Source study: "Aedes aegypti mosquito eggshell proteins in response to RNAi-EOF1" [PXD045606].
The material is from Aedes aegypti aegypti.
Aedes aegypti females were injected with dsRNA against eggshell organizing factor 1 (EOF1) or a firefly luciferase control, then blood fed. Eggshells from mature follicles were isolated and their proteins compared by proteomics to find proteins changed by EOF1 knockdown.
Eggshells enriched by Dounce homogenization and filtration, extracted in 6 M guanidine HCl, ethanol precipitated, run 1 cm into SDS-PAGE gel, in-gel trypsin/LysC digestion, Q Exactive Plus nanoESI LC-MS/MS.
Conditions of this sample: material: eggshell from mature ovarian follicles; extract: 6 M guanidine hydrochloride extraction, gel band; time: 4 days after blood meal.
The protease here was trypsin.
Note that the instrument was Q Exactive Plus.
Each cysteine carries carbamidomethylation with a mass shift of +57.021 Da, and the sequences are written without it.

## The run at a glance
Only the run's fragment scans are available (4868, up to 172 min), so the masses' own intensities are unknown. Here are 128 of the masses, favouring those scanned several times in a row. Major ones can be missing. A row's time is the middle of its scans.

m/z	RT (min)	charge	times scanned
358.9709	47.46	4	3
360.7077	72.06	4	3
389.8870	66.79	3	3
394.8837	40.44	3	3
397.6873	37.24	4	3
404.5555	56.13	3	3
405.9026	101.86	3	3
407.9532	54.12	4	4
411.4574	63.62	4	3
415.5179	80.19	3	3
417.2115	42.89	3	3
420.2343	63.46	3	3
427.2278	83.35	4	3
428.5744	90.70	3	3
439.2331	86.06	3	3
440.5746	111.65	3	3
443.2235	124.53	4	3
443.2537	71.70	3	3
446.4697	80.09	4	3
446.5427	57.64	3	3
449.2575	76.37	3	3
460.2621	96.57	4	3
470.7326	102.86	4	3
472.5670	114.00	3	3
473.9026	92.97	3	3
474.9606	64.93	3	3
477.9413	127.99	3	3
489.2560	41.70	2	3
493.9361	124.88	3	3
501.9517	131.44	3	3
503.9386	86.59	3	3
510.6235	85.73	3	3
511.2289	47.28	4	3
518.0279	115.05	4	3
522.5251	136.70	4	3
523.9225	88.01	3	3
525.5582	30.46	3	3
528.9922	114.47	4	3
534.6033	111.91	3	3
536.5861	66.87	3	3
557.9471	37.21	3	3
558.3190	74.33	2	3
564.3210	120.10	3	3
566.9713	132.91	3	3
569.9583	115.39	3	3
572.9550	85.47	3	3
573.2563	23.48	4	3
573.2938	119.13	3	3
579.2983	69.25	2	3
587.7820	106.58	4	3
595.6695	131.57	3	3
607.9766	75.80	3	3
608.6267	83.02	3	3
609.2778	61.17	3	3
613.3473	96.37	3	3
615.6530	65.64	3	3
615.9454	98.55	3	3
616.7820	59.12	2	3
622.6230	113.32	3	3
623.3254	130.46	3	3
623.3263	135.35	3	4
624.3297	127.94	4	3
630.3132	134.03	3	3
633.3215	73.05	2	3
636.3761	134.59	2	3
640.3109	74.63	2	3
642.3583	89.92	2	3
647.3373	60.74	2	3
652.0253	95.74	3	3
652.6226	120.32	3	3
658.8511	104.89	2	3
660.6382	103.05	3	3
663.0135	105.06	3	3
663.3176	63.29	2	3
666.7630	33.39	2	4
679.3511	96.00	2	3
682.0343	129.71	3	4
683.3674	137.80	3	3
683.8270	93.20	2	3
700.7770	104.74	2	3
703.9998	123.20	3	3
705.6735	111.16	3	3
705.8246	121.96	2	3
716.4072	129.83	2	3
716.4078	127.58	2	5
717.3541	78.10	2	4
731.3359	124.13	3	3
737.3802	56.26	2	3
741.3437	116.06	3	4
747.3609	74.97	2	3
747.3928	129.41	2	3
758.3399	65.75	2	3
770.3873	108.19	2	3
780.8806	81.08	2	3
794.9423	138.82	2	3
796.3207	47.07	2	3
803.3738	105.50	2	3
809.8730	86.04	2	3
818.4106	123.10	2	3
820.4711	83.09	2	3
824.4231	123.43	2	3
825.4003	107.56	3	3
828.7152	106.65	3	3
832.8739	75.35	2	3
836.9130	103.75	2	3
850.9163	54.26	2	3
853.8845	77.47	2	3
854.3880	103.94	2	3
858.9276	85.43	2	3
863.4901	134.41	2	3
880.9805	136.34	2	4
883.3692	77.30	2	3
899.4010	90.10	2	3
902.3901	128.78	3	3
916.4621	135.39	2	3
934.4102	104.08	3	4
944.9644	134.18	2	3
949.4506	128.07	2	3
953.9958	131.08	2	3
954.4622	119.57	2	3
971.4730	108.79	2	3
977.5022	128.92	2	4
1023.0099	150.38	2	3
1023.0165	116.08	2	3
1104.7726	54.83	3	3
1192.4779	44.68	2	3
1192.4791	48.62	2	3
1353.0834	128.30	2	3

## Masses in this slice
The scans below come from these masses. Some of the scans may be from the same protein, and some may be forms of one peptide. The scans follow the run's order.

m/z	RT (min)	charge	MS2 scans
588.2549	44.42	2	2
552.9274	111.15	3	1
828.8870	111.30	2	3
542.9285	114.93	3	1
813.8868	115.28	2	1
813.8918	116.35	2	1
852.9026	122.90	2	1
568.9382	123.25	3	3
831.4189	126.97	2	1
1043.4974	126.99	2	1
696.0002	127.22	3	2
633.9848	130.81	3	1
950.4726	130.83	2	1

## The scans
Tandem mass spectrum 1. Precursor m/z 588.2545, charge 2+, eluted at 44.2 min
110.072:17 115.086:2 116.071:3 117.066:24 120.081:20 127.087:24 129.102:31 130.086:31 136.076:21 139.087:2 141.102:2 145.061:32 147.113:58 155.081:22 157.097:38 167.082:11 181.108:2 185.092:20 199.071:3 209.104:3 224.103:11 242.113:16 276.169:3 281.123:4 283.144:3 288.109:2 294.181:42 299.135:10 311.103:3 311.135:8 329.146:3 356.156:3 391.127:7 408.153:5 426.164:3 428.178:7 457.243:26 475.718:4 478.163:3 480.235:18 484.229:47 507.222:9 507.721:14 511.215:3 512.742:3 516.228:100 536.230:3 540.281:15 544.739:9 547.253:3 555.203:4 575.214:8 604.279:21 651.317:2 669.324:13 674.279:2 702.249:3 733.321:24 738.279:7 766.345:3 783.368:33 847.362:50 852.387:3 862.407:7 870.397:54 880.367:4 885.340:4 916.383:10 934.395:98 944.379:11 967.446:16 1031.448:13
Identified fragments:
117.066	a2
120.081	imm(F)
127.087	int GP-28
129.102	y1-18
130.086	y1-17
136.076	imm(Y)
145.061	b2
147.113	y1
155.081	int GP
157.097	int PS-28
167.082	int PS-18
185.092	int PS
224.103	b3-18
242.113	b3
276.169	y2-18
281.123	int PSN-18
294.181	y2
299.135	int PSN
311.103	int M(+15.99)Y
311.135	b4-18
329.146	b4
356.156	int GPSN
391.127	int NEM(+15.99)
426.164	b5-17
428.178	int PSNE
457.243	y3
478.163	int SNEM(+15.99)
484.229	y8-64^2
507.222	y8-18^2
512.742	y9-64^2
516.228	y8^2
536.230	y9-17^2
540.281	y4-64
544.739	y9^2
555.203	b6-17
575.214	int PSNEM(+15.99)
604.279	y4
669.324	y5-64
733.321	y5
738.279	int PSNEM(+15.99)Y
783.368	y6-64
847.362	y6
870.397	y7-64
916.383	y7-18
934.395	y7
967.446	y8-64
1031.448	y8
Candidates, best first:
#1 SGPSNEM(+15.99)YFK (99%)
Protein: AAEL006126-PA (AaeL_AAEL006126, Q177I5)

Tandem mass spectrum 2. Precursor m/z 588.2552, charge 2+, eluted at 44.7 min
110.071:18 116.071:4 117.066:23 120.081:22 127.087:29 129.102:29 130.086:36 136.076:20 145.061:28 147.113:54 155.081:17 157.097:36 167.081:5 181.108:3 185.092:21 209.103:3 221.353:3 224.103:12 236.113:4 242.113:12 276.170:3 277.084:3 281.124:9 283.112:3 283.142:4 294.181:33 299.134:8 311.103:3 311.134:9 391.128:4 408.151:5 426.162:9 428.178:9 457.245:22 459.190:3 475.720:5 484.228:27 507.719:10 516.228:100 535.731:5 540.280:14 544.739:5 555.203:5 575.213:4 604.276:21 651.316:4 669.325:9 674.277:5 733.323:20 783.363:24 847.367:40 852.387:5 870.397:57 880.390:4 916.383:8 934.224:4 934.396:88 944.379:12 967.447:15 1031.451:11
The same precursor as scan 1. Recurring here: that scan's y3, y4, y5, y6, y7, y8, y8^2 and y9^2.
Identified fragments:
117.066	a2
120.081	imm(F)
127.087	int GP-28
129.102	y1-18
130.086	y1-17
136.076	imm(Y)
145.061	b2
147.113	y1
155.081	int GP
157.097	int PS-28
167.081	int PS-18
185.092	int PS
224.103	b3-18
242.113	b3
276.170	y2-18
277.084	int EM(+15.99)
281.124	int PSN-18
294.181	y2
299.134	int PSN
311.134	b4-18
391.128	int NEM(+15.99)
426.162	b5-17
428.178	int PSNE
457.245	y3
459.190	y7-17^2
484.228	y8-64^2
507.719	y8-17^2
516.228	y8^2
535.731	y9-18^2
540.280	y4-64
544.739	y9^2
555.203	b6-17
575.213	int PSNEM(+15.99)
604.276	y4
669.325	y5-64
733.323	y5
783.363	y6-64
847.367	y6
870.397	y7-64
916.383	y7-18
934.396	y7
967.447	y8-64
1031.451	y8
Candidates, best first:
#1 SGPSNEM(+15.99)YFK (99%)
Protein: AAEL006126-PA (AaeL_AAEL006126, Q177I5)

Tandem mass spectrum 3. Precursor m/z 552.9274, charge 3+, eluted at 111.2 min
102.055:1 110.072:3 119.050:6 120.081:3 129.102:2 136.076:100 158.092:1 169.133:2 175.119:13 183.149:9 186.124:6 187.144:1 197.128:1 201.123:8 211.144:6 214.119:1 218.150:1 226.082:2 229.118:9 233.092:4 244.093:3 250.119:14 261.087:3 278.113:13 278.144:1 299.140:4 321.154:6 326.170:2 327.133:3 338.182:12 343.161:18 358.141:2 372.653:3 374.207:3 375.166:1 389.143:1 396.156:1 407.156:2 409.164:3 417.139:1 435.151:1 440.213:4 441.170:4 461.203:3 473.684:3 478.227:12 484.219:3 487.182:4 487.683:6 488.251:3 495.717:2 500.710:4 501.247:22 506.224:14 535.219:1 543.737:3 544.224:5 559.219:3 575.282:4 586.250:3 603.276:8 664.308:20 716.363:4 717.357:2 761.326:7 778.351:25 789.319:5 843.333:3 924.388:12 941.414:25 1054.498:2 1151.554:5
Identified fragments:
102.055	imm(E)
136.076	imm(Y)
158.092	y1-17
175.119	y1
183.149	int PI-28
201.123	a2
211.144	int PI
226.082	int EN-18
229.118	b2
244.093	int EN
250.119	int NY-28
278.113	int NY
299.140	int YY-28
321.154	y2-17
327.133	int YY
338.182	y2
343.161	b3
374.207	int YPI
375.166	int NYP
389.143	int ENY-18
407.156	int ENY
478.227	a4
484.219	y3-17
488.251	int NYPI
501.247	y3
506.224	b4
575.282	a5
586.250	b5-17
603.276	b5
664.308	y4
716.363	b6
761.326	y5-17
778.351	y5
924.388	y6-17
941.414	y6
1054.498	y7
1151.554	y8
Candidates, best first:
#1 VENYPIYNYYYR (99%)
Protein: AAEL006126-PA (AaeL_AAEL006126, Q177I5)

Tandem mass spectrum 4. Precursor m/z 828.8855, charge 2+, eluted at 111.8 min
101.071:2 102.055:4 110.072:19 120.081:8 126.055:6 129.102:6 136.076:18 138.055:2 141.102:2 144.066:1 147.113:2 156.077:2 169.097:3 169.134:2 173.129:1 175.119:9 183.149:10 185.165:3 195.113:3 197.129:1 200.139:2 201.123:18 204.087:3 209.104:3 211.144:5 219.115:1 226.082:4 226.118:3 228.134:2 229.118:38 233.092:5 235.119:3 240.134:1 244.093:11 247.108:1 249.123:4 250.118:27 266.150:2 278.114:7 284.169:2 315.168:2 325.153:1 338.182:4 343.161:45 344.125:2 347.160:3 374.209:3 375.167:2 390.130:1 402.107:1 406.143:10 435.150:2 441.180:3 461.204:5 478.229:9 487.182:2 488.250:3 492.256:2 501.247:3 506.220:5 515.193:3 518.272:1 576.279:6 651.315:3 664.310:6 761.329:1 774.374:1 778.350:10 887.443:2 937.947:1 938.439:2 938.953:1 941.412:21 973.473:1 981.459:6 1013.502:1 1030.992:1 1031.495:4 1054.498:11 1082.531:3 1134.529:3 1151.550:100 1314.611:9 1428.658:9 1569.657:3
Same neutral mass as scan 3, in a different charge state. The peaks in common include that scan's y1, y2, y3, y4, y5, y6, y7 and y8.
Identified fragments:
102.055	imm(E)
136.076	imm(Y)
175.119	y1
183.149	int PI-28
201.123	a2
211.144	int PI
226.082	int EN-18
229.118	b2
244.093	int EN
250.118	int NY-28
278.114	int NY
315.168	a3
325.153	b3-18
338.182	y2
343.161	b3
374.209	int YPI
375.167	int NYP
441.180	int YNY
478.229	a4
488.250	int NYPI
501.247	y3
506.220	b4
576.279	y8^2
651.315	int PIYNY
664.310	y4
761.329	y5-17
778.350	y5
941.412	y6
1054.498	y7
1134.529	y8-17
1151.550	y8
1314.611	y9
1428.658	y10
Candidates, best first:
#1 VENYPIYNYYYR (99%)
Protein: AAEL006126-PA (AaeL_AAEL006126, Q177I5)

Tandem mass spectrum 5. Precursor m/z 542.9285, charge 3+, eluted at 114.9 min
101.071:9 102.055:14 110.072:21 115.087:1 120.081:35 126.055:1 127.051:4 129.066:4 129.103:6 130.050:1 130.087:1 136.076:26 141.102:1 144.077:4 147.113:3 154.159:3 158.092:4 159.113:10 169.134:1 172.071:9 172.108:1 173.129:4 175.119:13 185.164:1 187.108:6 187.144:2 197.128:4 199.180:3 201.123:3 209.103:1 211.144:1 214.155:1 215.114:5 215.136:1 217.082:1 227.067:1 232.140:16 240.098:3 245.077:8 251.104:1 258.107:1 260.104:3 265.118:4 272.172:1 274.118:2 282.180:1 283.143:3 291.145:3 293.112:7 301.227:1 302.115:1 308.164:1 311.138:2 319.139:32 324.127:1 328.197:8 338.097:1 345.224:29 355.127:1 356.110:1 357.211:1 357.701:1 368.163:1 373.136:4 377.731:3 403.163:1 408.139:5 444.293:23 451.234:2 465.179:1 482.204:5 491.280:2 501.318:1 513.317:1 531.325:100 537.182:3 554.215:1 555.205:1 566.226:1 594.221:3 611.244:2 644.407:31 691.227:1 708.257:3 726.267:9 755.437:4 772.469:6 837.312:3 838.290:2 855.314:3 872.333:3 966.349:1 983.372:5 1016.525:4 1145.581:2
Identified fragments:
101.071	imm(Q)
102.055	imm(E)
120.081	imm(F)
136.076	imm(Y)
144.077	a2
158.092	y1-17
159.113	int SV-28
172.071	b2
173.129	int IS-28
175.119	y1
187.108	int SV
201.123	int IS
215.114	y2-17
217.082	int ED-28
227.067	int ED-18
232.140	y2
240.098	int EQ-18
245.077	int ED
258.107	int EQ
265.118	int YE-28
283.143	int FY-28
291.145	a3
293.112	int YE
302.115	b3-17
311.138	int FY
319.139	b3
328.197	y3-17
345.224	y3
355.127	int DEQ-18
357.211	int SVLG
368.163	int GFY
373.136	int DEQ
377.731	y7-18^2
408.139	int YED
444.293	y4
465.179	b4-17
482.204	b4
513.317	y5-18
531.325	y5
537.182	int YEDE
555.205	int FYED
594.221	b5-17
611.244	b5
644.407	y6
708.257	b6-18
726.267	b6
755.437	y7-17
772.469	y7
838.290	b7-17
855.314	b7
966.349	b8-17
983.372	b8
1145.581	y10
Candidates, best first:
#1 NGFYEDEQISVLGR (99%)
Protein: AAEL006126-PA (AaeL_AAEL006126, Q177I5)

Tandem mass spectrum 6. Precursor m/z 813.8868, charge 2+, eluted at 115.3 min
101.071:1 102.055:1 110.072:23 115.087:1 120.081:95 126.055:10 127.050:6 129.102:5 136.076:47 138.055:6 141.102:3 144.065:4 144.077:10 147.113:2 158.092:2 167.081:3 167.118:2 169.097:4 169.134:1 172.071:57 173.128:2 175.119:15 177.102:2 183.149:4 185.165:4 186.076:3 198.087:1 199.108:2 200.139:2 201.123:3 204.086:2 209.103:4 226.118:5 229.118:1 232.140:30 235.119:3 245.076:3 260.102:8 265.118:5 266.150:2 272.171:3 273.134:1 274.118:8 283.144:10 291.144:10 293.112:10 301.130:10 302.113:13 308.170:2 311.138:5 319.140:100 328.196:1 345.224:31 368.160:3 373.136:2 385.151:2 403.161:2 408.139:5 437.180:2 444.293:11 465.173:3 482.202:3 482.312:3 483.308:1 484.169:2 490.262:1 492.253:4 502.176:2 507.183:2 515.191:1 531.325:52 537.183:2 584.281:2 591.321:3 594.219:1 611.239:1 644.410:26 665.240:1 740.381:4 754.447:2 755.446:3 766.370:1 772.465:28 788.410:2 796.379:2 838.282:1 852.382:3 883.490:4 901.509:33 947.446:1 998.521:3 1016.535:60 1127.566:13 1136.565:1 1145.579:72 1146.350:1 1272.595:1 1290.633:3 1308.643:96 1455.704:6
The same neutral mass as scan 5, at another charge and at about the same time. The peaks in common include that scan's y1, y2, y3, y4, y5, y6, y7 and y10.
Identified fragments:
101.071	imm(Q)
102.055	imm(E)
120.081	imm(F)
136.076	imm(Y)
144.077	a2
158.092	y1-17
172.071	b2
173.128	int IS-28
175.119	y1
201.123	int IS
232.140	y2
245.076	int ED
265.118	int YE-28
283.144	int FY-28
291.144	a3
293.112	int YE
301.130	b3-18
302.113	b3-17
311.138	int FY
319.140	b3
328.196	y3-17
345.224	y3
368.160	int GFY
373.136	int DEQ
408.139	int YED
444.293	y4
465.173	b4-17
482.202	b4
502.176	int EDEQ
531.325	y5
537.183	int YEDE
594.219	b5-17
611.239	b5
644.410	y6
755.446	y7-17
772.465	y7
838.282	b7-17
901.509	y8
998.521	y9-18
1016.535	y9
1127.566	y10-18
1145.579	y10
1290.633	y11-18
1308.643	y11
1455.704	y12
Candidates, best first:
#1 NGFYEDEQISVLGR (90%)
Protein: AAEL006126-PA (AaeL_AAEL006126, Q177I5)

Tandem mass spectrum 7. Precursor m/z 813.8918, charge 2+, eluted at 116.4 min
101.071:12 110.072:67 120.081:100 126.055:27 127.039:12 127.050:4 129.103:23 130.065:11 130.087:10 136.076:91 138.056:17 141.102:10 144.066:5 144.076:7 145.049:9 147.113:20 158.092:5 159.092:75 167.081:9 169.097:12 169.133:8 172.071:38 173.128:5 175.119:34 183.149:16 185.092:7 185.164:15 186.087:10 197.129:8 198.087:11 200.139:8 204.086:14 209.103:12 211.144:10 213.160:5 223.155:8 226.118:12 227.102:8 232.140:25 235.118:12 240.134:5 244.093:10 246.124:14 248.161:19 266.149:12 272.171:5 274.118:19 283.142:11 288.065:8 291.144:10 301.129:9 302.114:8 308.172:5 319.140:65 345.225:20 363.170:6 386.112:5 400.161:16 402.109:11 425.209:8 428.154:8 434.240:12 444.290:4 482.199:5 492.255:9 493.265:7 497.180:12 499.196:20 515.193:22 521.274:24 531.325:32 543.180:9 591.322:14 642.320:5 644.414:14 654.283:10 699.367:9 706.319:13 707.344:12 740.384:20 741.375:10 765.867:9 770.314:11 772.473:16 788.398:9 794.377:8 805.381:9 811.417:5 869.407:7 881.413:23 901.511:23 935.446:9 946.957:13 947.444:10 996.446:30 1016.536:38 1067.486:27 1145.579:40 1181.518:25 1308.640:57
Same neutral mass as scan 5, in a different charge state. The peaks in common include scan 5's y1, y2, y3, y4, y5, y6, y7 and y10.
Identified fragments:
101.071	imm(Q)
120.081	imm(F)
136.076	imm(Y)
144.076	a2
158.092	y1-17
172.071	b2
175.119	y1
232.140	y2
291.144	a3
301.129	b3-18
302.114	b3-17
319.140	b3
345.225	y3
444.290	y4
482.199	b4
531.325	y5
644.414	y6
772.473	y7
805.381	precursor-17^2
901.511	y8
1016.536	y9
1145.579	y10
1308.640	y11
Candidates, best first:
#1 NGFYEDEQISVLGR (99%)
Protein: AAEL006126-PA (AaeL_AAEL006126, Q177I5)
Likely co-fragmented peptide: GDSWNADSSWSWTK, 2+, precursor 813.84. Ions: y1 147.113, y2 248.161, y3 434.240, y4 521.274, y6 794.377, y7 881.413, y8 996.446, y10 1181.518

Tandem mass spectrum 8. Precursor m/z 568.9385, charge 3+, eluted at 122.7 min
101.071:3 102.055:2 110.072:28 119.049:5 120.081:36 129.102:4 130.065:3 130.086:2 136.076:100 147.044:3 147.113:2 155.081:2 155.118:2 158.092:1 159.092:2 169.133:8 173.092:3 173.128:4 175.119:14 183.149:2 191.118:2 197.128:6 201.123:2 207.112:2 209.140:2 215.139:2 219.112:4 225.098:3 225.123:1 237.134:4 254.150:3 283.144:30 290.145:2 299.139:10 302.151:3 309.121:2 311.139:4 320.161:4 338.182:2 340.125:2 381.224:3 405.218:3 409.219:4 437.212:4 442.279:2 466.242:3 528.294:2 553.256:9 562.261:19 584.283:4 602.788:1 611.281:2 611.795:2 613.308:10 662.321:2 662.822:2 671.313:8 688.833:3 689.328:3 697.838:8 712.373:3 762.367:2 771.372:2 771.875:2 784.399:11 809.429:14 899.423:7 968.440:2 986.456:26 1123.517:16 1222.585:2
Identified fragments:
110.072	imm(H)
120.081	imm(F)
136.076	imm(Y)
155.081	int AT-18
158.092	y1-17
173.092	int AT
173.128	int TV-28
175.119	y1
201.123	int TV
209.140	int VH-28
219.112	y3^2
225.098	int HS
237.134	int VH
283.144	a2
290.145	y2
302.151	int FAT-18
311.139	b2
320.161	int FAT
338.182	int TVH
340.125	int HSD
409.219	int ATVH
437.212	y3
553.256	y9-18^2
562.261	y9^2
584.283	y4
602.788	y10-18^2
611.795	y10^2
662.321	y11^2
662.822	y11^2+i
671.313	y5
688.833	y12-18^2
689.328	y12-17^2
697.838	y12^2
762.367	y13-18^2
771.372	y13^2
771.875	y13^2+i
784.399	y6
899.423	y7
968.440	y8-18
986.456	y8
1123.517	y9
1222.585	y10
Candidates, best first:
#1 YFATVHSDLSFFDR (99%)
Protein: AAEL006126-PA (AaeL_AAEL006126, Q177I5)

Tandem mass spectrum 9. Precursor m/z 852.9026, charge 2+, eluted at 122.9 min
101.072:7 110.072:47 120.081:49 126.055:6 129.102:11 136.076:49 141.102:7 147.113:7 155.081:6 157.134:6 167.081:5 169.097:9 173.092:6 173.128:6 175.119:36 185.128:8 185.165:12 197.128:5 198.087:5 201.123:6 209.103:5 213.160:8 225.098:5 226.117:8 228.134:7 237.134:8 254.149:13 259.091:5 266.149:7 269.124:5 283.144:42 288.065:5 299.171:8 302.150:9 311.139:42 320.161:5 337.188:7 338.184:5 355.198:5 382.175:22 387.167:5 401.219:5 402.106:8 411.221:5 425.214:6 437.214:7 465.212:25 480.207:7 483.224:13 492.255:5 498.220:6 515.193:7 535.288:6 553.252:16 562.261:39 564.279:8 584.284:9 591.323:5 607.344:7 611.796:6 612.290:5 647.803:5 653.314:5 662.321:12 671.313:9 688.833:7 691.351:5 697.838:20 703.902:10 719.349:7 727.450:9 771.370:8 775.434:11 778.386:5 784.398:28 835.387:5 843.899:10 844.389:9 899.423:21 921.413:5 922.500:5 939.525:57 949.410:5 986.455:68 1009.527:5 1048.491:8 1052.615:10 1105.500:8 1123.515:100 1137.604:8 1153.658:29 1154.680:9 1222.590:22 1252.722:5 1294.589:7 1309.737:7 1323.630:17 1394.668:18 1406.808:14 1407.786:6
The same neutral mass as scan 8, at another charge and at about the same time. The peaks in common include that scan's y8, y9, y9^2, y10, y10^2, y11^2, y12^2 and y13^2.
Identified fragments:
110.072	imm(H)
120.081	imm(F)
136.076	imm(Y)
155.081	int AT-18
173.092	int AT
173.128	int TV-28
175.119	y1
201.123	int TV
225.098	int HS
237.134	int VH
283.144	a2
302.150	int FAT-18
311.139	b2
320.161	int FAT
338.184	int TVH
382.175	b3
425.214	int TVHS
437.214	y3
465.212	b4-18
483.224	b4
553.252	y9-18^2
562.261	y9^2
564.279	b5-18
584.284	y4
611.796	y10^2
662.321	y11^2
671.313	y5
688.833	y12-18^2
691.351	a6
697.838	y12^2
719.349	b6
771.370	y13^2
784.398	y6
843.899	precursor-18^2
844.389	precursor-17^2
899.423	y7
921.413	b8
986.455	y8
1105.500	y9-18
1123.515	y9
1222.590	y10
1323.630	y11
1394.668	y12
Candidates, best first:
#1 YFATVHSDLSFFDR (99%)
Protein: AAEL006126-PA (AaeL_AAEL006126, Q177I5)

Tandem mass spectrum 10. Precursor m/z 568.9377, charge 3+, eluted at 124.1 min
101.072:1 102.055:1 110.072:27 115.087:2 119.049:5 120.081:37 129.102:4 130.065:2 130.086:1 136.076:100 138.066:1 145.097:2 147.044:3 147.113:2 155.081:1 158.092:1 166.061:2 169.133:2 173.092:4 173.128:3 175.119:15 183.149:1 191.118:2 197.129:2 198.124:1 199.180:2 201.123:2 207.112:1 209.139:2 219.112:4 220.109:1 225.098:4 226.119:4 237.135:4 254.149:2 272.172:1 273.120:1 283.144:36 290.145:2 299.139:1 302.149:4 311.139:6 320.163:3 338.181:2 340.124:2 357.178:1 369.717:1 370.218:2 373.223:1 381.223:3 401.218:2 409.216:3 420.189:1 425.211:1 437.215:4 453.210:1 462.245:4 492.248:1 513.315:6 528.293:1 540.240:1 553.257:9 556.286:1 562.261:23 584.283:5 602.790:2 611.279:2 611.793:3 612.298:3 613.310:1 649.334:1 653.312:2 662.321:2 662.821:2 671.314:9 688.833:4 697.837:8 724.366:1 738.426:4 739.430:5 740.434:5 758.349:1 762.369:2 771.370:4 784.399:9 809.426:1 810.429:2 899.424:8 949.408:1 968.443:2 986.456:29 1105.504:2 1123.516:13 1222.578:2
Same neutral mass as scan 9, at another charge. The peaks in common include that scan's y8, y9, y9^2, y10, y10^2, y11^2, y12^2 and y13^2.
Identified fragments:
110.072	imm(H)
120.081	imm(F)
136.076	imm(Y)
145.097	int AT-28
155.081	int AT-18
158.092	y1-17
173.092	int AT
173.128	int TV-28
175.119	y1
201.123	int TV
209.139	int VH-28
219.112	y3^2
225.098	int HS
237.135	int VH
273.120	y2-17
283.144	a2
290.145	y2
302.149	int FAT-18
311.139	b2
320.163	int FAT
338.181	int TVH
340.124	int HSD
409.216	int ATVH
420.189	y3-17
425.211	int TVHS
437.215	y3
453.210	int HSDL
553.257	y9-18^2
562.261	y9^2
584.283	y4
602.790	y10-18^2
611.793	y10^2
612.298	y10^2+i
662.321	y11^2
662.821	y11^2+i
671.314	y5
688.833	y12-18^2
697.837	y12^2
762.369	y13-18^2
771.370	y13^2
784.399	y6
899.424	y7
968.443	y8-18
986.456	y8
1105.504	y9-18
1123.516	y9
1222.578	y10
Candidates, best first:
#1 YFATVHSDLSFFDR (99%)
Protein: AAEL006126-PA (AaeL_AAEL006126, Q177I5)

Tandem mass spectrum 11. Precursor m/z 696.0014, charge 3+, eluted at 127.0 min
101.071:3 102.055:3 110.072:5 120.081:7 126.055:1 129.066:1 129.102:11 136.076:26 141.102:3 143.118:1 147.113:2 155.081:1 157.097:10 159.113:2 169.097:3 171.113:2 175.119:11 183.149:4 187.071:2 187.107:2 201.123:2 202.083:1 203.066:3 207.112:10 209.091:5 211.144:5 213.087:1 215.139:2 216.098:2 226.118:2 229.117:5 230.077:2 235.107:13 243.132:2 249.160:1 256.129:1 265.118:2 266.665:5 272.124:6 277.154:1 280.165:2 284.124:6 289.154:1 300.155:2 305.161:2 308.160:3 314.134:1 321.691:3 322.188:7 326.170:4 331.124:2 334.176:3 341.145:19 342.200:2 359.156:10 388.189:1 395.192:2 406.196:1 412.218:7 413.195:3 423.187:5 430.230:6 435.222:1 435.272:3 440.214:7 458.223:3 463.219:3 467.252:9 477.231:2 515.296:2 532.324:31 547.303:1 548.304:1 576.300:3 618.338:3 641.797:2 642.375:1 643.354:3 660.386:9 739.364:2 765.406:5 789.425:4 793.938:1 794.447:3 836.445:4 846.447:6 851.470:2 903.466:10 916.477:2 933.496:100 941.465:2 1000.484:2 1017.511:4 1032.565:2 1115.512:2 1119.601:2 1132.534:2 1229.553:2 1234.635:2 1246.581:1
Identified fragments:
101.071	imm(Q)
102.055	imm(E)
120.081	imm(F)
136.076	imm(Y)
175.119	y1
207.112	a2
235.107	b2
266.665	y4^2
300.155	int AVE
305.161	y2-17
322.188	y2
331.124	int TND
334.176	b3
342.200	int VEL
388.189	int ELY-18
406.196	int ELY
435.222	a4
435.272	y3
463.219	b4
515.296	y4-17
532.324	y4
548.304	a5
576.300	b5
643.354	y5-17
660.386	y5
739.364	b6
789.425	y6
846.447	y7
903.466	y8
1000.484	y9-17
1017.511	y9
1115.512	y10-17
1132.534	y10
1229.553	y11-17
1246.581	y11
Candidates, best first:
#1 YAVELYTNDNGGEQPLFR (99%)
Protein: AAEL006126-PA (AaeL_AAEL006126, Q177I5)
Likely co-fragmented peptide: GVDSVPAFACLVR, 2+, precursor 695.86. Ions: b2 157.097, b3 272.124, b4 359.156, b5 458.223, y4 547.303, y5 618.338, y6 765.406, y7 836.445, y8 933.496, y9 1032.565, y10 1119.601

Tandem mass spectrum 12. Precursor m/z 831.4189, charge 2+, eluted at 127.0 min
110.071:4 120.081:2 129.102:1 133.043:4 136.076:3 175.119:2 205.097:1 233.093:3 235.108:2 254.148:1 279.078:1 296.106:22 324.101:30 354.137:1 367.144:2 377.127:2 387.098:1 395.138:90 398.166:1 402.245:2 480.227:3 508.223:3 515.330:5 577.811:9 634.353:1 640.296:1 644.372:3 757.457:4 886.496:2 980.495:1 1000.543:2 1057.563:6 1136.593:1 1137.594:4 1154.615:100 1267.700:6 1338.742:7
Identified fragments:
133.043	a1
136.076	imm(Y)
175.119	y1
235.108	int YA
296.106	a2
324.101	b2
367.144	a3
377.127	b3-18
395.138	b3
398.166	int PGNE
402.245	y3
480.227	a4
508.223	b4
515.330	y4
577.811	y10^2
634.353	y11^2
640.296	int PGNELE
644.372	y5
757.457	y6
886.496	y7
1000.543	y8
1057.563	y9
1137.594	y10-17
1154.615	y10
1267.700	y11
1338.742	y12
Candidates, best first:
#1 CYALPGNELEINIR (99%)
Protein: AAEL006126-PA (AaeL_AAEL006126, Q177I5)

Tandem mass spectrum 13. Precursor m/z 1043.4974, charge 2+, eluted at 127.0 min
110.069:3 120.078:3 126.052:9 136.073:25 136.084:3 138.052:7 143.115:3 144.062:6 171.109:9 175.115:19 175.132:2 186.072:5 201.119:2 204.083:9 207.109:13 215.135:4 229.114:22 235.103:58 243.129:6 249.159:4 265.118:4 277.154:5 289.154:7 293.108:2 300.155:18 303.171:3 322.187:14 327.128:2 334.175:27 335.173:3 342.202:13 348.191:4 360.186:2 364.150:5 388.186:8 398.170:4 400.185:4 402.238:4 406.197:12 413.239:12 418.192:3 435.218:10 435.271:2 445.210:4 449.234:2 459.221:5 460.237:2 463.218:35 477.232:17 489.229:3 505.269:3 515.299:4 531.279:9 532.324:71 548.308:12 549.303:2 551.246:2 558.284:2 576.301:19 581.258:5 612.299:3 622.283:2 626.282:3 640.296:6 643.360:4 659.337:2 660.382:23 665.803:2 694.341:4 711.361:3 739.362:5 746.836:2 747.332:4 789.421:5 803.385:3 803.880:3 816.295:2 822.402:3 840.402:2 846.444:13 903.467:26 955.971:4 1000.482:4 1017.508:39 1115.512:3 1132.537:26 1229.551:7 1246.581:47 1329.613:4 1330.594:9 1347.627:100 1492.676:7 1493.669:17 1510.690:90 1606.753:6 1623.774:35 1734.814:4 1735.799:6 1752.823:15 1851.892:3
The same neutral mass as scan 11, in a different charge state and at about the same time. The peaks in common include that scan's y4, y5, y6, y7, y8, y9, y10 and y11.
Identified fragments:
120.078	imm(F)
136.073	imm(Y)
249.159	int LY-28
265.118	int YT
277.154	int LY
300.155	int AVE
322.187	y2
334.175	b3
342.202	int VEL
388.186	int ELY-18
406.197	int ELY
413.239	int AVEL
435.271	y3
445.210	b4-18
463.218	b4
505.269	int VELY
515.299	y4-17
532.324	y4
548.308	a5
576.301	b5
643.360	y5-17
660.382	y5
665.803	y12-17^2
739.362	b6
746.836	y13-18^2
747.332	y13-17^2
789.421	y6
803.385	y14-18^2
803.880	y14-17^2
822.402	b7-18
846.444	y7
903.467	y8
1000.482	y9-17
1017.508	y9
1115.512	y10-17
1132.537	y10
1229.551	y11-17
1246.581	y11
1329.613	y12-18
1330.594	y12-17
1347.627	y12
1492.676	y13-18
1493.669	y13-17
1510.690	y13
1606.753	y14-17
1623.774	y14
1734.814	y15-18
1735.799	y15-17
1752.823	y15
1851.892	y16
Candidates, best first:
#1 YAVELYTNDNGGEQPLFR (99%)
Protein: AAEL006126-PA (AaeL_AAEL006126, Q177I5)

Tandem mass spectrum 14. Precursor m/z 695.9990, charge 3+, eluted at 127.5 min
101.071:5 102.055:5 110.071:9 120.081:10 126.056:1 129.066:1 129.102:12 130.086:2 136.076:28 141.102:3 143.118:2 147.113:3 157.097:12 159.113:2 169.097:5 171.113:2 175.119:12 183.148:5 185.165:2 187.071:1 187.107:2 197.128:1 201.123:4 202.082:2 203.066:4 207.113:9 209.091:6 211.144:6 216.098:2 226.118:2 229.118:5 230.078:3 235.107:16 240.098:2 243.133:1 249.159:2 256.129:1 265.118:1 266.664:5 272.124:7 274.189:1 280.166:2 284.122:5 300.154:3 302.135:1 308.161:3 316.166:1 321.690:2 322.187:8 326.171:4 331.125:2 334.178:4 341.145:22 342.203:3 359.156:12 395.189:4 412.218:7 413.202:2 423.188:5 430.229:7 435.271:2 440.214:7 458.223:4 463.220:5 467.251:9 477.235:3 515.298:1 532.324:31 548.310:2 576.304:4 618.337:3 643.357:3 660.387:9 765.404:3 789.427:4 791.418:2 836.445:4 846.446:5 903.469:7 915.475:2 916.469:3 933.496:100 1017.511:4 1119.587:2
Same neutral mass as scan 13, at another charge and at about the same time. Shared peaks include scan 13's y2, y3, y4, y5, y6, y7, y8 and y9.
Identified fragments:
101.071	imm(Q)
102.055	imm(E)
120.081	imm(F)
136.076	imm(Y)
175.119	y1
207.113	a2
235.107	b2
266.664	y4^2
300.154	int AVE
316.166	b3-18
322.187	y2
331.125	int TND
334.178	b3
342.203	int VEL
435.271	y3
463.220	b4
515.298	y4-17
532.324	y4
548.310	a5
576.304	b5
643.357	y5-17
660.387	y5
789.427	y6
846.446	y7
903.469	y8
1017.511	y9
Candidates, best first:
#1 YAVELYTNDNGGEQPLFR (99%)
Protein: AAEL006126-PA (AaeL_AAEL006126, Q177I5)
Likely co-fragmented peptide: GVDSVPAFACLVR, 2+, precursor 695.86. Ions: b2 157.097, b3 272.124, y2 274.189, b4 359.156, b5 458.223, y5 618.337, y6 765.404, y7 836.445, y8 933.496

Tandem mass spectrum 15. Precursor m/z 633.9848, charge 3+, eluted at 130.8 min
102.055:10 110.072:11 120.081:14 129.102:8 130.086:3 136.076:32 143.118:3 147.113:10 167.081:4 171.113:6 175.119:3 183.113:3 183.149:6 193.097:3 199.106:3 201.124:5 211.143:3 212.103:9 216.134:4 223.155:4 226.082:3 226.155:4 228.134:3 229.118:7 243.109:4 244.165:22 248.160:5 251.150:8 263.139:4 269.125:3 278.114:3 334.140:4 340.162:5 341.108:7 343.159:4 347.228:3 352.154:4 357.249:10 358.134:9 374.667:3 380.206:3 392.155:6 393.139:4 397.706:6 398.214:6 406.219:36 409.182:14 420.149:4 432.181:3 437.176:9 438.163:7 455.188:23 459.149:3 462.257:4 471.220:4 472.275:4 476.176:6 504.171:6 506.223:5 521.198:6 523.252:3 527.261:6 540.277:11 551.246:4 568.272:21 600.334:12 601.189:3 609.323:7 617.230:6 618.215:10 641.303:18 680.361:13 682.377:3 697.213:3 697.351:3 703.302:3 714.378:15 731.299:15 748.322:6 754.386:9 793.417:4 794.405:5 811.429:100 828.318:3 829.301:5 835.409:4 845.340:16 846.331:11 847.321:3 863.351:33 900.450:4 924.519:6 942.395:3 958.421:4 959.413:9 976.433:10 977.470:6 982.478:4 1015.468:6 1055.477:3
Identified fragments:
129.102	y1-18
130.086	y1-17
136.076	imm(Y)
147.113	y1
183.149	int IP-28
201.124	int ID-28
211.143	int IP
212.103	int PN
226.082	b2-17
226.155	y2-18
228.134	int NI
229.118	int ID
243.109	b2
244.165	y2
269.125	int PNG
278.114	int YN
340.162	int PNGA
341.108	b3-17
343.159	int NID
357.249	y3
358.134	b3
393.139	int NDY
397.706	y8-17^2
406.219	y8^2
455.188	int PNGAD
472.275	y4
504.171	b4-17
506.223	int DYNI
521.198	b4
568.272	int PNGADL
600.334	y6
617.230	b5-18
618.215	b5-17
697.351	y7-17
714.378	y7
731.299	b6-17
748.322	b6
793.417	y8-18
794.405	y8-17
811.429	y8
845.340	b7-18
846.331	b7-17
863.351	b7
924.519	y9
958.421	b8-18
959.413	b8-17
976.433	b8
Candidates, best first:
#1 QNDYNIDIIPNGADLPK (99%)
Protein: AAEL006126-PA (AaeL_AAEL006126, Q177I5)
Likely co-fragmented peptide: HLFENLEDGYAFDVTK, 3+, precursor 633.30. Ions: y2 248.160, b2 251.150, y3 347.228, y4 462.257, b4 527.261, y5 609.323, b5 641.303, y6 680.361, b6 754.386, y8 900.450, y9 1015.468, b9 1055.477

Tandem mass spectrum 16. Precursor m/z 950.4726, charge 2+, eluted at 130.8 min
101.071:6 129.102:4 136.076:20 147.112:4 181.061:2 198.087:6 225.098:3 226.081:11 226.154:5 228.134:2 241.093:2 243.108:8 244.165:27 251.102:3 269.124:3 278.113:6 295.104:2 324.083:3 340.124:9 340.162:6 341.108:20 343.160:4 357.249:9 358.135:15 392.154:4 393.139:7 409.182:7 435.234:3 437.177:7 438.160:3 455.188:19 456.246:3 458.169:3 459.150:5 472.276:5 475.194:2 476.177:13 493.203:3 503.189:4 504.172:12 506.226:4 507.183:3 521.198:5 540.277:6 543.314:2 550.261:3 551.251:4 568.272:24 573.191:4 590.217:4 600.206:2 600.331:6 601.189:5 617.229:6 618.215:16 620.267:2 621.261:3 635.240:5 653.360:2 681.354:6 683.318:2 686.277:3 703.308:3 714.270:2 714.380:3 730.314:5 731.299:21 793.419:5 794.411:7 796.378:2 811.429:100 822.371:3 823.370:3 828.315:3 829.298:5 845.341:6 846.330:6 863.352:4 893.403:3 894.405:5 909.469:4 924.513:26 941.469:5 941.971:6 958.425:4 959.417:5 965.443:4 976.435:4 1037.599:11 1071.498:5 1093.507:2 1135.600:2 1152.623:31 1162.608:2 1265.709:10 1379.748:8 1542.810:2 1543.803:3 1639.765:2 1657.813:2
The same neutral mass as scan 15, at another charge and at about the same time. Shared peaks include scan 15's y1, y2, y3, y4, y6, y7, y8 and y9.
Identified fragments:
101.071	a1
129.102	y1-18
136.076	imm(Y)
147.112	y1
225.098	b2-18
226.081	b2-17
226.154	y2-18
228.134	int NI
243.108	b2
244.165	y2
269.124	int PNG
278.113	int YN
340.124	b3-18
340.162	int PNGA
341.108	b3-17
343.160	int NID
357.249	y3
358.135	b3
393.139	int NDY
455.188	int PNGAD
456.246	int NIDI
472.276	y4
493.203	a4
503.189	b4-18
504.172	b4-17
506.226	int DYNI
507.183	int NDYN
521.198	b4
543.314	y5
568.272	int PNGADL
600.331	y6
617.229	b5-18
618.215	b5-17
635.240	b5
714.380	y7
730.314	b6-18
731.299	b6-17
793.419	y8-18
811.429	y8
845.341	b7-18
846.330	b7-17
863.352	b7
924.513	y9
941.469	precursor-18^2
941.971	precursor-18^2+i
958.425	b8-18
959.417	b8-17
976.435	b8
1037.599	y10
1135.600	y11-17
1152.623	y11
1265.709	y12
1379.748	y13
1542.810	y14
1543.803	y14+i
1639.765	b15-17
Candidates, best first:
#1 QNDYNIDIIPNGADLPK (99%)
Protein: AAEL006126-PA (AaeL_AAEL006126, Q177I5)

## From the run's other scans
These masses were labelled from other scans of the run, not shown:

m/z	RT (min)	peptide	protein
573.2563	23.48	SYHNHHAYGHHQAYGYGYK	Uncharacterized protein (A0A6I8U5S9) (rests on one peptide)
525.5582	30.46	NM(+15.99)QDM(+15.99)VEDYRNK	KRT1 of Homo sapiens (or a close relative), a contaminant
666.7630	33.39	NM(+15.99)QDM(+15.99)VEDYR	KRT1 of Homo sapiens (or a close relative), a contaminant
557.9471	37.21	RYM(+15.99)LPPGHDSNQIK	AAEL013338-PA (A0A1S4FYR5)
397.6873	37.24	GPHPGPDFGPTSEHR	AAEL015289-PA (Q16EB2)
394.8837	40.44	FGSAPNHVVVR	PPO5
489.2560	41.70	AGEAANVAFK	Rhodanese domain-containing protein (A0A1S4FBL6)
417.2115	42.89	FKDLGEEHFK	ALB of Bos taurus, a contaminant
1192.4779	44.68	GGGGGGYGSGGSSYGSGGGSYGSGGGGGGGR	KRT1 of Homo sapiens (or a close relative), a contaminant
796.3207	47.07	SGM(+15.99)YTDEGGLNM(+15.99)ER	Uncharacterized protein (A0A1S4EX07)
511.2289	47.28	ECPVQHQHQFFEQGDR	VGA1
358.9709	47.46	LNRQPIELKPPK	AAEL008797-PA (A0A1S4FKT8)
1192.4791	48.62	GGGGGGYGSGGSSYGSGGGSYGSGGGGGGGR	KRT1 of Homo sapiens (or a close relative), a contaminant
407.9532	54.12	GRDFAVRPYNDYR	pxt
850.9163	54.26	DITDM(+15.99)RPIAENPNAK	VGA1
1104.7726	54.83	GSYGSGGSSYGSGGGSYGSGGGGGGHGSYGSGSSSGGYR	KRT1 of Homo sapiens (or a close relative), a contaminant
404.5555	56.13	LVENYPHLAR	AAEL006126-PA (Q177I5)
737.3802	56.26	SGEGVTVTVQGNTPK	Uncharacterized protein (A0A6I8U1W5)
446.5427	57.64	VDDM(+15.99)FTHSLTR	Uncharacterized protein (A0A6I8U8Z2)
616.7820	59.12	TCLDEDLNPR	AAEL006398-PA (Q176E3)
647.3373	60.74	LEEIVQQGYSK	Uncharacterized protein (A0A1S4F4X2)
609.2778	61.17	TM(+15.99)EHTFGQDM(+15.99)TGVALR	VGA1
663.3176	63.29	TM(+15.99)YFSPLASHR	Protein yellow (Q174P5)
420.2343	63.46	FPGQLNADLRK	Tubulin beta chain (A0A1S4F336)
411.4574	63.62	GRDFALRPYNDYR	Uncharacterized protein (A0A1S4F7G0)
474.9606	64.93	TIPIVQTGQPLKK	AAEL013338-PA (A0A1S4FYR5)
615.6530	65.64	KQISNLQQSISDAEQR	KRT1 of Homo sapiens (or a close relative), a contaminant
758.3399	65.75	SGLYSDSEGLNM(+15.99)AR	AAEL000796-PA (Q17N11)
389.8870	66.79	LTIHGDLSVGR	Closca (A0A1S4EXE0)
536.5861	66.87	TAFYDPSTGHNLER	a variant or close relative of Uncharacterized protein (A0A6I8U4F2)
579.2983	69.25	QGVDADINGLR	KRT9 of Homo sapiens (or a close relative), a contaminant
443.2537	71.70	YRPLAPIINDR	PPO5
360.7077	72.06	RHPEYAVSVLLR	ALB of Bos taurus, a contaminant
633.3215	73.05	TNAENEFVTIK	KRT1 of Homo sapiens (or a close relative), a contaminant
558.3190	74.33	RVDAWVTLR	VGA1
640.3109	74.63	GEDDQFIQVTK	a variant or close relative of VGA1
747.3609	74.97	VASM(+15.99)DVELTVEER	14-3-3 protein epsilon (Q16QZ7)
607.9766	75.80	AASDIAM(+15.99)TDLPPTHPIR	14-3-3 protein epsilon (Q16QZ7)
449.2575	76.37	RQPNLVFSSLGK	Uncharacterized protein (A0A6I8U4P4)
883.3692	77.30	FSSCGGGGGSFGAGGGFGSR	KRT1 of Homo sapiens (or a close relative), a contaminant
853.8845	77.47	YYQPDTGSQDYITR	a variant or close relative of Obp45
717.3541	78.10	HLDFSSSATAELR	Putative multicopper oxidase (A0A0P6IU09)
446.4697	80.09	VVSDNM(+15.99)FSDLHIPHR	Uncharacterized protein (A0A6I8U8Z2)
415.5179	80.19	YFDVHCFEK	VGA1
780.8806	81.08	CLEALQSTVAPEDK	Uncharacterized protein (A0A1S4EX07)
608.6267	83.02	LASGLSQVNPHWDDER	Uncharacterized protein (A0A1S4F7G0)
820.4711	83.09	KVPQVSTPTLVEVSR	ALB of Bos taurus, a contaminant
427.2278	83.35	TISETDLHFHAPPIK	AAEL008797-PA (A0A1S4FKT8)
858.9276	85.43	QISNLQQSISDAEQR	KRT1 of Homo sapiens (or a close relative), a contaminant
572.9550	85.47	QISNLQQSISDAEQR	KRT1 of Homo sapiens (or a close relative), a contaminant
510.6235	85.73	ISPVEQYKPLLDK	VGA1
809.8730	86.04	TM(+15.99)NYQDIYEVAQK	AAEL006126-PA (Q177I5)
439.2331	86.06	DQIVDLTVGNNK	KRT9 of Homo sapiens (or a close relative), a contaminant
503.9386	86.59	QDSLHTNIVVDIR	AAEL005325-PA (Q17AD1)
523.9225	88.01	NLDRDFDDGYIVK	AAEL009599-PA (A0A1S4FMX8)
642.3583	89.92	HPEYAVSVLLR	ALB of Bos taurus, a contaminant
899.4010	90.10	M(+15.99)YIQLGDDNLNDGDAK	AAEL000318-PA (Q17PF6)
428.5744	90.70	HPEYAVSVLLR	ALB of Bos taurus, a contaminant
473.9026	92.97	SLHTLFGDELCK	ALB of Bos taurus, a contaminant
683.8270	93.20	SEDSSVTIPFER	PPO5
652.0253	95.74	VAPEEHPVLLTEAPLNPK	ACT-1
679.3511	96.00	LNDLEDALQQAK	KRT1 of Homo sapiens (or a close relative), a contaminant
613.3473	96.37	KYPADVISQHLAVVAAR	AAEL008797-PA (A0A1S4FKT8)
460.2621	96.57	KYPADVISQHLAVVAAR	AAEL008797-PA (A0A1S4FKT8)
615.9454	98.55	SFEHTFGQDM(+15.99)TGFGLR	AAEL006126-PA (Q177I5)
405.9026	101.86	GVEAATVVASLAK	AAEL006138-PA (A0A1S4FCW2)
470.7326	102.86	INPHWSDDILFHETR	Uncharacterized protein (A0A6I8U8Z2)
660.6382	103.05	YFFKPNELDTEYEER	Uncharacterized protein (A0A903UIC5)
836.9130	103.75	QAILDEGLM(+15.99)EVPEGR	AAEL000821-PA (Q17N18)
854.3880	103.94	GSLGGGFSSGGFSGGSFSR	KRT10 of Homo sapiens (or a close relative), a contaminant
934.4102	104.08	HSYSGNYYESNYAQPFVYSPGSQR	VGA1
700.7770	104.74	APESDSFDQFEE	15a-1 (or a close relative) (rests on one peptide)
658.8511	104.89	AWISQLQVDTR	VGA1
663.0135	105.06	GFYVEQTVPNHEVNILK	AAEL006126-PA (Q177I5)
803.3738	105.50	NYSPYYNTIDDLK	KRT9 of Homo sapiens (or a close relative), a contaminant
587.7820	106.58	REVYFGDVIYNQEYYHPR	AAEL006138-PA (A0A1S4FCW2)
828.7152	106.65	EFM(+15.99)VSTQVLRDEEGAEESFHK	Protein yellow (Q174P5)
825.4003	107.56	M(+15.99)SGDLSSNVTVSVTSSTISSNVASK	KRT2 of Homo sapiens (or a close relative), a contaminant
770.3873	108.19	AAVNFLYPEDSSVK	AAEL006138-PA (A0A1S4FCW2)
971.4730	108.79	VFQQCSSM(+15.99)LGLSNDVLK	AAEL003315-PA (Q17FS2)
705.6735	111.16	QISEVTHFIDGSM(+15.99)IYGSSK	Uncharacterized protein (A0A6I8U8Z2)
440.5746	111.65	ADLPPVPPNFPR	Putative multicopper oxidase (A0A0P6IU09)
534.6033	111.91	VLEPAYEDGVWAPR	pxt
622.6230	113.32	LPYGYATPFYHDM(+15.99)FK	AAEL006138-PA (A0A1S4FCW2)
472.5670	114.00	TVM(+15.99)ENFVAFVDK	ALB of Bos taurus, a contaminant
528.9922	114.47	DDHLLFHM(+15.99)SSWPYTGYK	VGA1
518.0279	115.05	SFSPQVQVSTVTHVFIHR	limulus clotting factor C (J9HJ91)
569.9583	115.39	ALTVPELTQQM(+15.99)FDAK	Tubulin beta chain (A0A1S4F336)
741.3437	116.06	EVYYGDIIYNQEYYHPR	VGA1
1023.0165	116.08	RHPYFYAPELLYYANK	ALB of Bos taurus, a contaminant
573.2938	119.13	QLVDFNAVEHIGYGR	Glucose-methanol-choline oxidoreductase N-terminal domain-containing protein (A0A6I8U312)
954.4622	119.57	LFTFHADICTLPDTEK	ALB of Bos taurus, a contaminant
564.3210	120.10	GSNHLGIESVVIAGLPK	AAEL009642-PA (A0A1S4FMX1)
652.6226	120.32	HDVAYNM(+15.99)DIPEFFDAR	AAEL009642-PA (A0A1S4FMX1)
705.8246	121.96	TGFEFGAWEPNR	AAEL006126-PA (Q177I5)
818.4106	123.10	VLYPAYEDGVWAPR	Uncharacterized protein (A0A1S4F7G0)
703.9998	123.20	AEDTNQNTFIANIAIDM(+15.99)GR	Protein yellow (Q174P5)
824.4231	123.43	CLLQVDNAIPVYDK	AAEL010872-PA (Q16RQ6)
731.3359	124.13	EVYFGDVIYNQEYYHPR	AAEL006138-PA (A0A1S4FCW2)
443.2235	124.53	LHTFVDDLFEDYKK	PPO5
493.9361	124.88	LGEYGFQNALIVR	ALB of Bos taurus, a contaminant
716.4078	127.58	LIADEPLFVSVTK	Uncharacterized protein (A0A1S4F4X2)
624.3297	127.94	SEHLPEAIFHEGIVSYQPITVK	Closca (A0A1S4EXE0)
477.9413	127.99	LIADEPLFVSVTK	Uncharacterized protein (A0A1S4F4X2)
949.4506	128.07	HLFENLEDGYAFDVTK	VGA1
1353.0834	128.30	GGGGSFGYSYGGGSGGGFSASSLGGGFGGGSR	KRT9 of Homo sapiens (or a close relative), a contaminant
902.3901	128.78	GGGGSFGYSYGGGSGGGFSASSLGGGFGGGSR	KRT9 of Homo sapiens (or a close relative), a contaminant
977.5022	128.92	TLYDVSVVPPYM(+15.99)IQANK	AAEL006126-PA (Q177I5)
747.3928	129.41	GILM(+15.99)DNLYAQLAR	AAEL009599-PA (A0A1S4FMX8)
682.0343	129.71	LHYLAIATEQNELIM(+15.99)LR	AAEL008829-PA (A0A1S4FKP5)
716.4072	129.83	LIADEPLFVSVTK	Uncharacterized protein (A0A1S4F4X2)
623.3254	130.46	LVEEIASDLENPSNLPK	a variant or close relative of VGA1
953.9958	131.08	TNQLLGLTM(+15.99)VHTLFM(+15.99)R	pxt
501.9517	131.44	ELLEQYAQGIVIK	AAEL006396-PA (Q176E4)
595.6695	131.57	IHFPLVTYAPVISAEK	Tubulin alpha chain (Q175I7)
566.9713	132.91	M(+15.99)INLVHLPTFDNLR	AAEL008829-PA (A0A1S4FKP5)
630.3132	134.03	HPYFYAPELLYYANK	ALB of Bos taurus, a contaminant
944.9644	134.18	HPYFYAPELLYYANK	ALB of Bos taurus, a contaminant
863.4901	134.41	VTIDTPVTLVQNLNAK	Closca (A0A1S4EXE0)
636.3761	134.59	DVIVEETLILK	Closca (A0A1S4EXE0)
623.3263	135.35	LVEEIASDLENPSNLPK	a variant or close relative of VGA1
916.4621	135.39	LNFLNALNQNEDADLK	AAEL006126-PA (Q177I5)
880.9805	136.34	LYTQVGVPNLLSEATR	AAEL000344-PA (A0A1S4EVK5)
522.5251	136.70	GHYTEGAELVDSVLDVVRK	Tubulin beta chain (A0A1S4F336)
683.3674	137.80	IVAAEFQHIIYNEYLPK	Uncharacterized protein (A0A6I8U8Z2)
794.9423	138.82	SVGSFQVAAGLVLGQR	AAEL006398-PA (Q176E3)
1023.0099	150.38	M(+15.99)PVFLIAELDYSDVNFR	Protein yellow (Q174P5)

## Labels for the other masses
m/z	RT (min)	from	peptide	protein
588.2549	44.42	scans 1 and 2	SGPSNEM(+15.99)YFK	AAEL006126-PA (Q177I5)
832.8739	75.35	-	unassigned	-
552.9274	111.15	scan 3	VENYPIYNYYYR	AAEL006126-PA (Q177I5)
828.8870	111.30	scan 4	VENYPIYNYYYR	AAEL006126-PA (Q177I5)
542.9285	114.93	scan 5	NGFYEDEQISVLGR	AAEL006126-PA (Q177I5)
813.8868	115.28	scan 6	NGFYEDEQISVLGR	AAEL006126-PA (Q177I5)
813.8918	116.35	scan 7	NGFYEDEQISVLGR	AAEL006126-PA (Q177I5)
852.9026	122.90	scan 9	YFATVHSDLSFFDR	AAEL006126-PA (Q177I5)
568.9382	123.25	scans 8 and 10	YFATVHSDLSFFDR	AAEL006126-PA (Q177I5)
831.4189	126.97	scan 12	CYALPGNELEINIR	AAEL006126-PA (Q177I5)
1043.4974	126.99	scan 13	YAVELYTNDNGGEQPLFR	AAEL006126-PA (Q177I5)
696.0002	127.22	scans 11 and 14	YAVELYTNDNGGEQPLFR	AAEL006126-PA (Q177I5)
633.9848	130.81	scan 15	QNDYNIDIIPNGADLPK	AAEL006126-PA (Q177I5)
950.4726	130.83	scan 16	QNDYNIDIIPNGADLPK	AAEL006126-PA (Q177I5)

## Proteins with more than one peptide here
- Scans 1, 2, 3, 4, 5, 6, 7, 8, 9, 10, 11, 12, 13, 14, 15 and 16: 7 peptides of AAEL006126-PA (AaeL_AAEL006126, Q177I5). These scans cover residues 1639-1664, 1732-1755, 1763-1779 and 1793-1824 of its 2087 residues.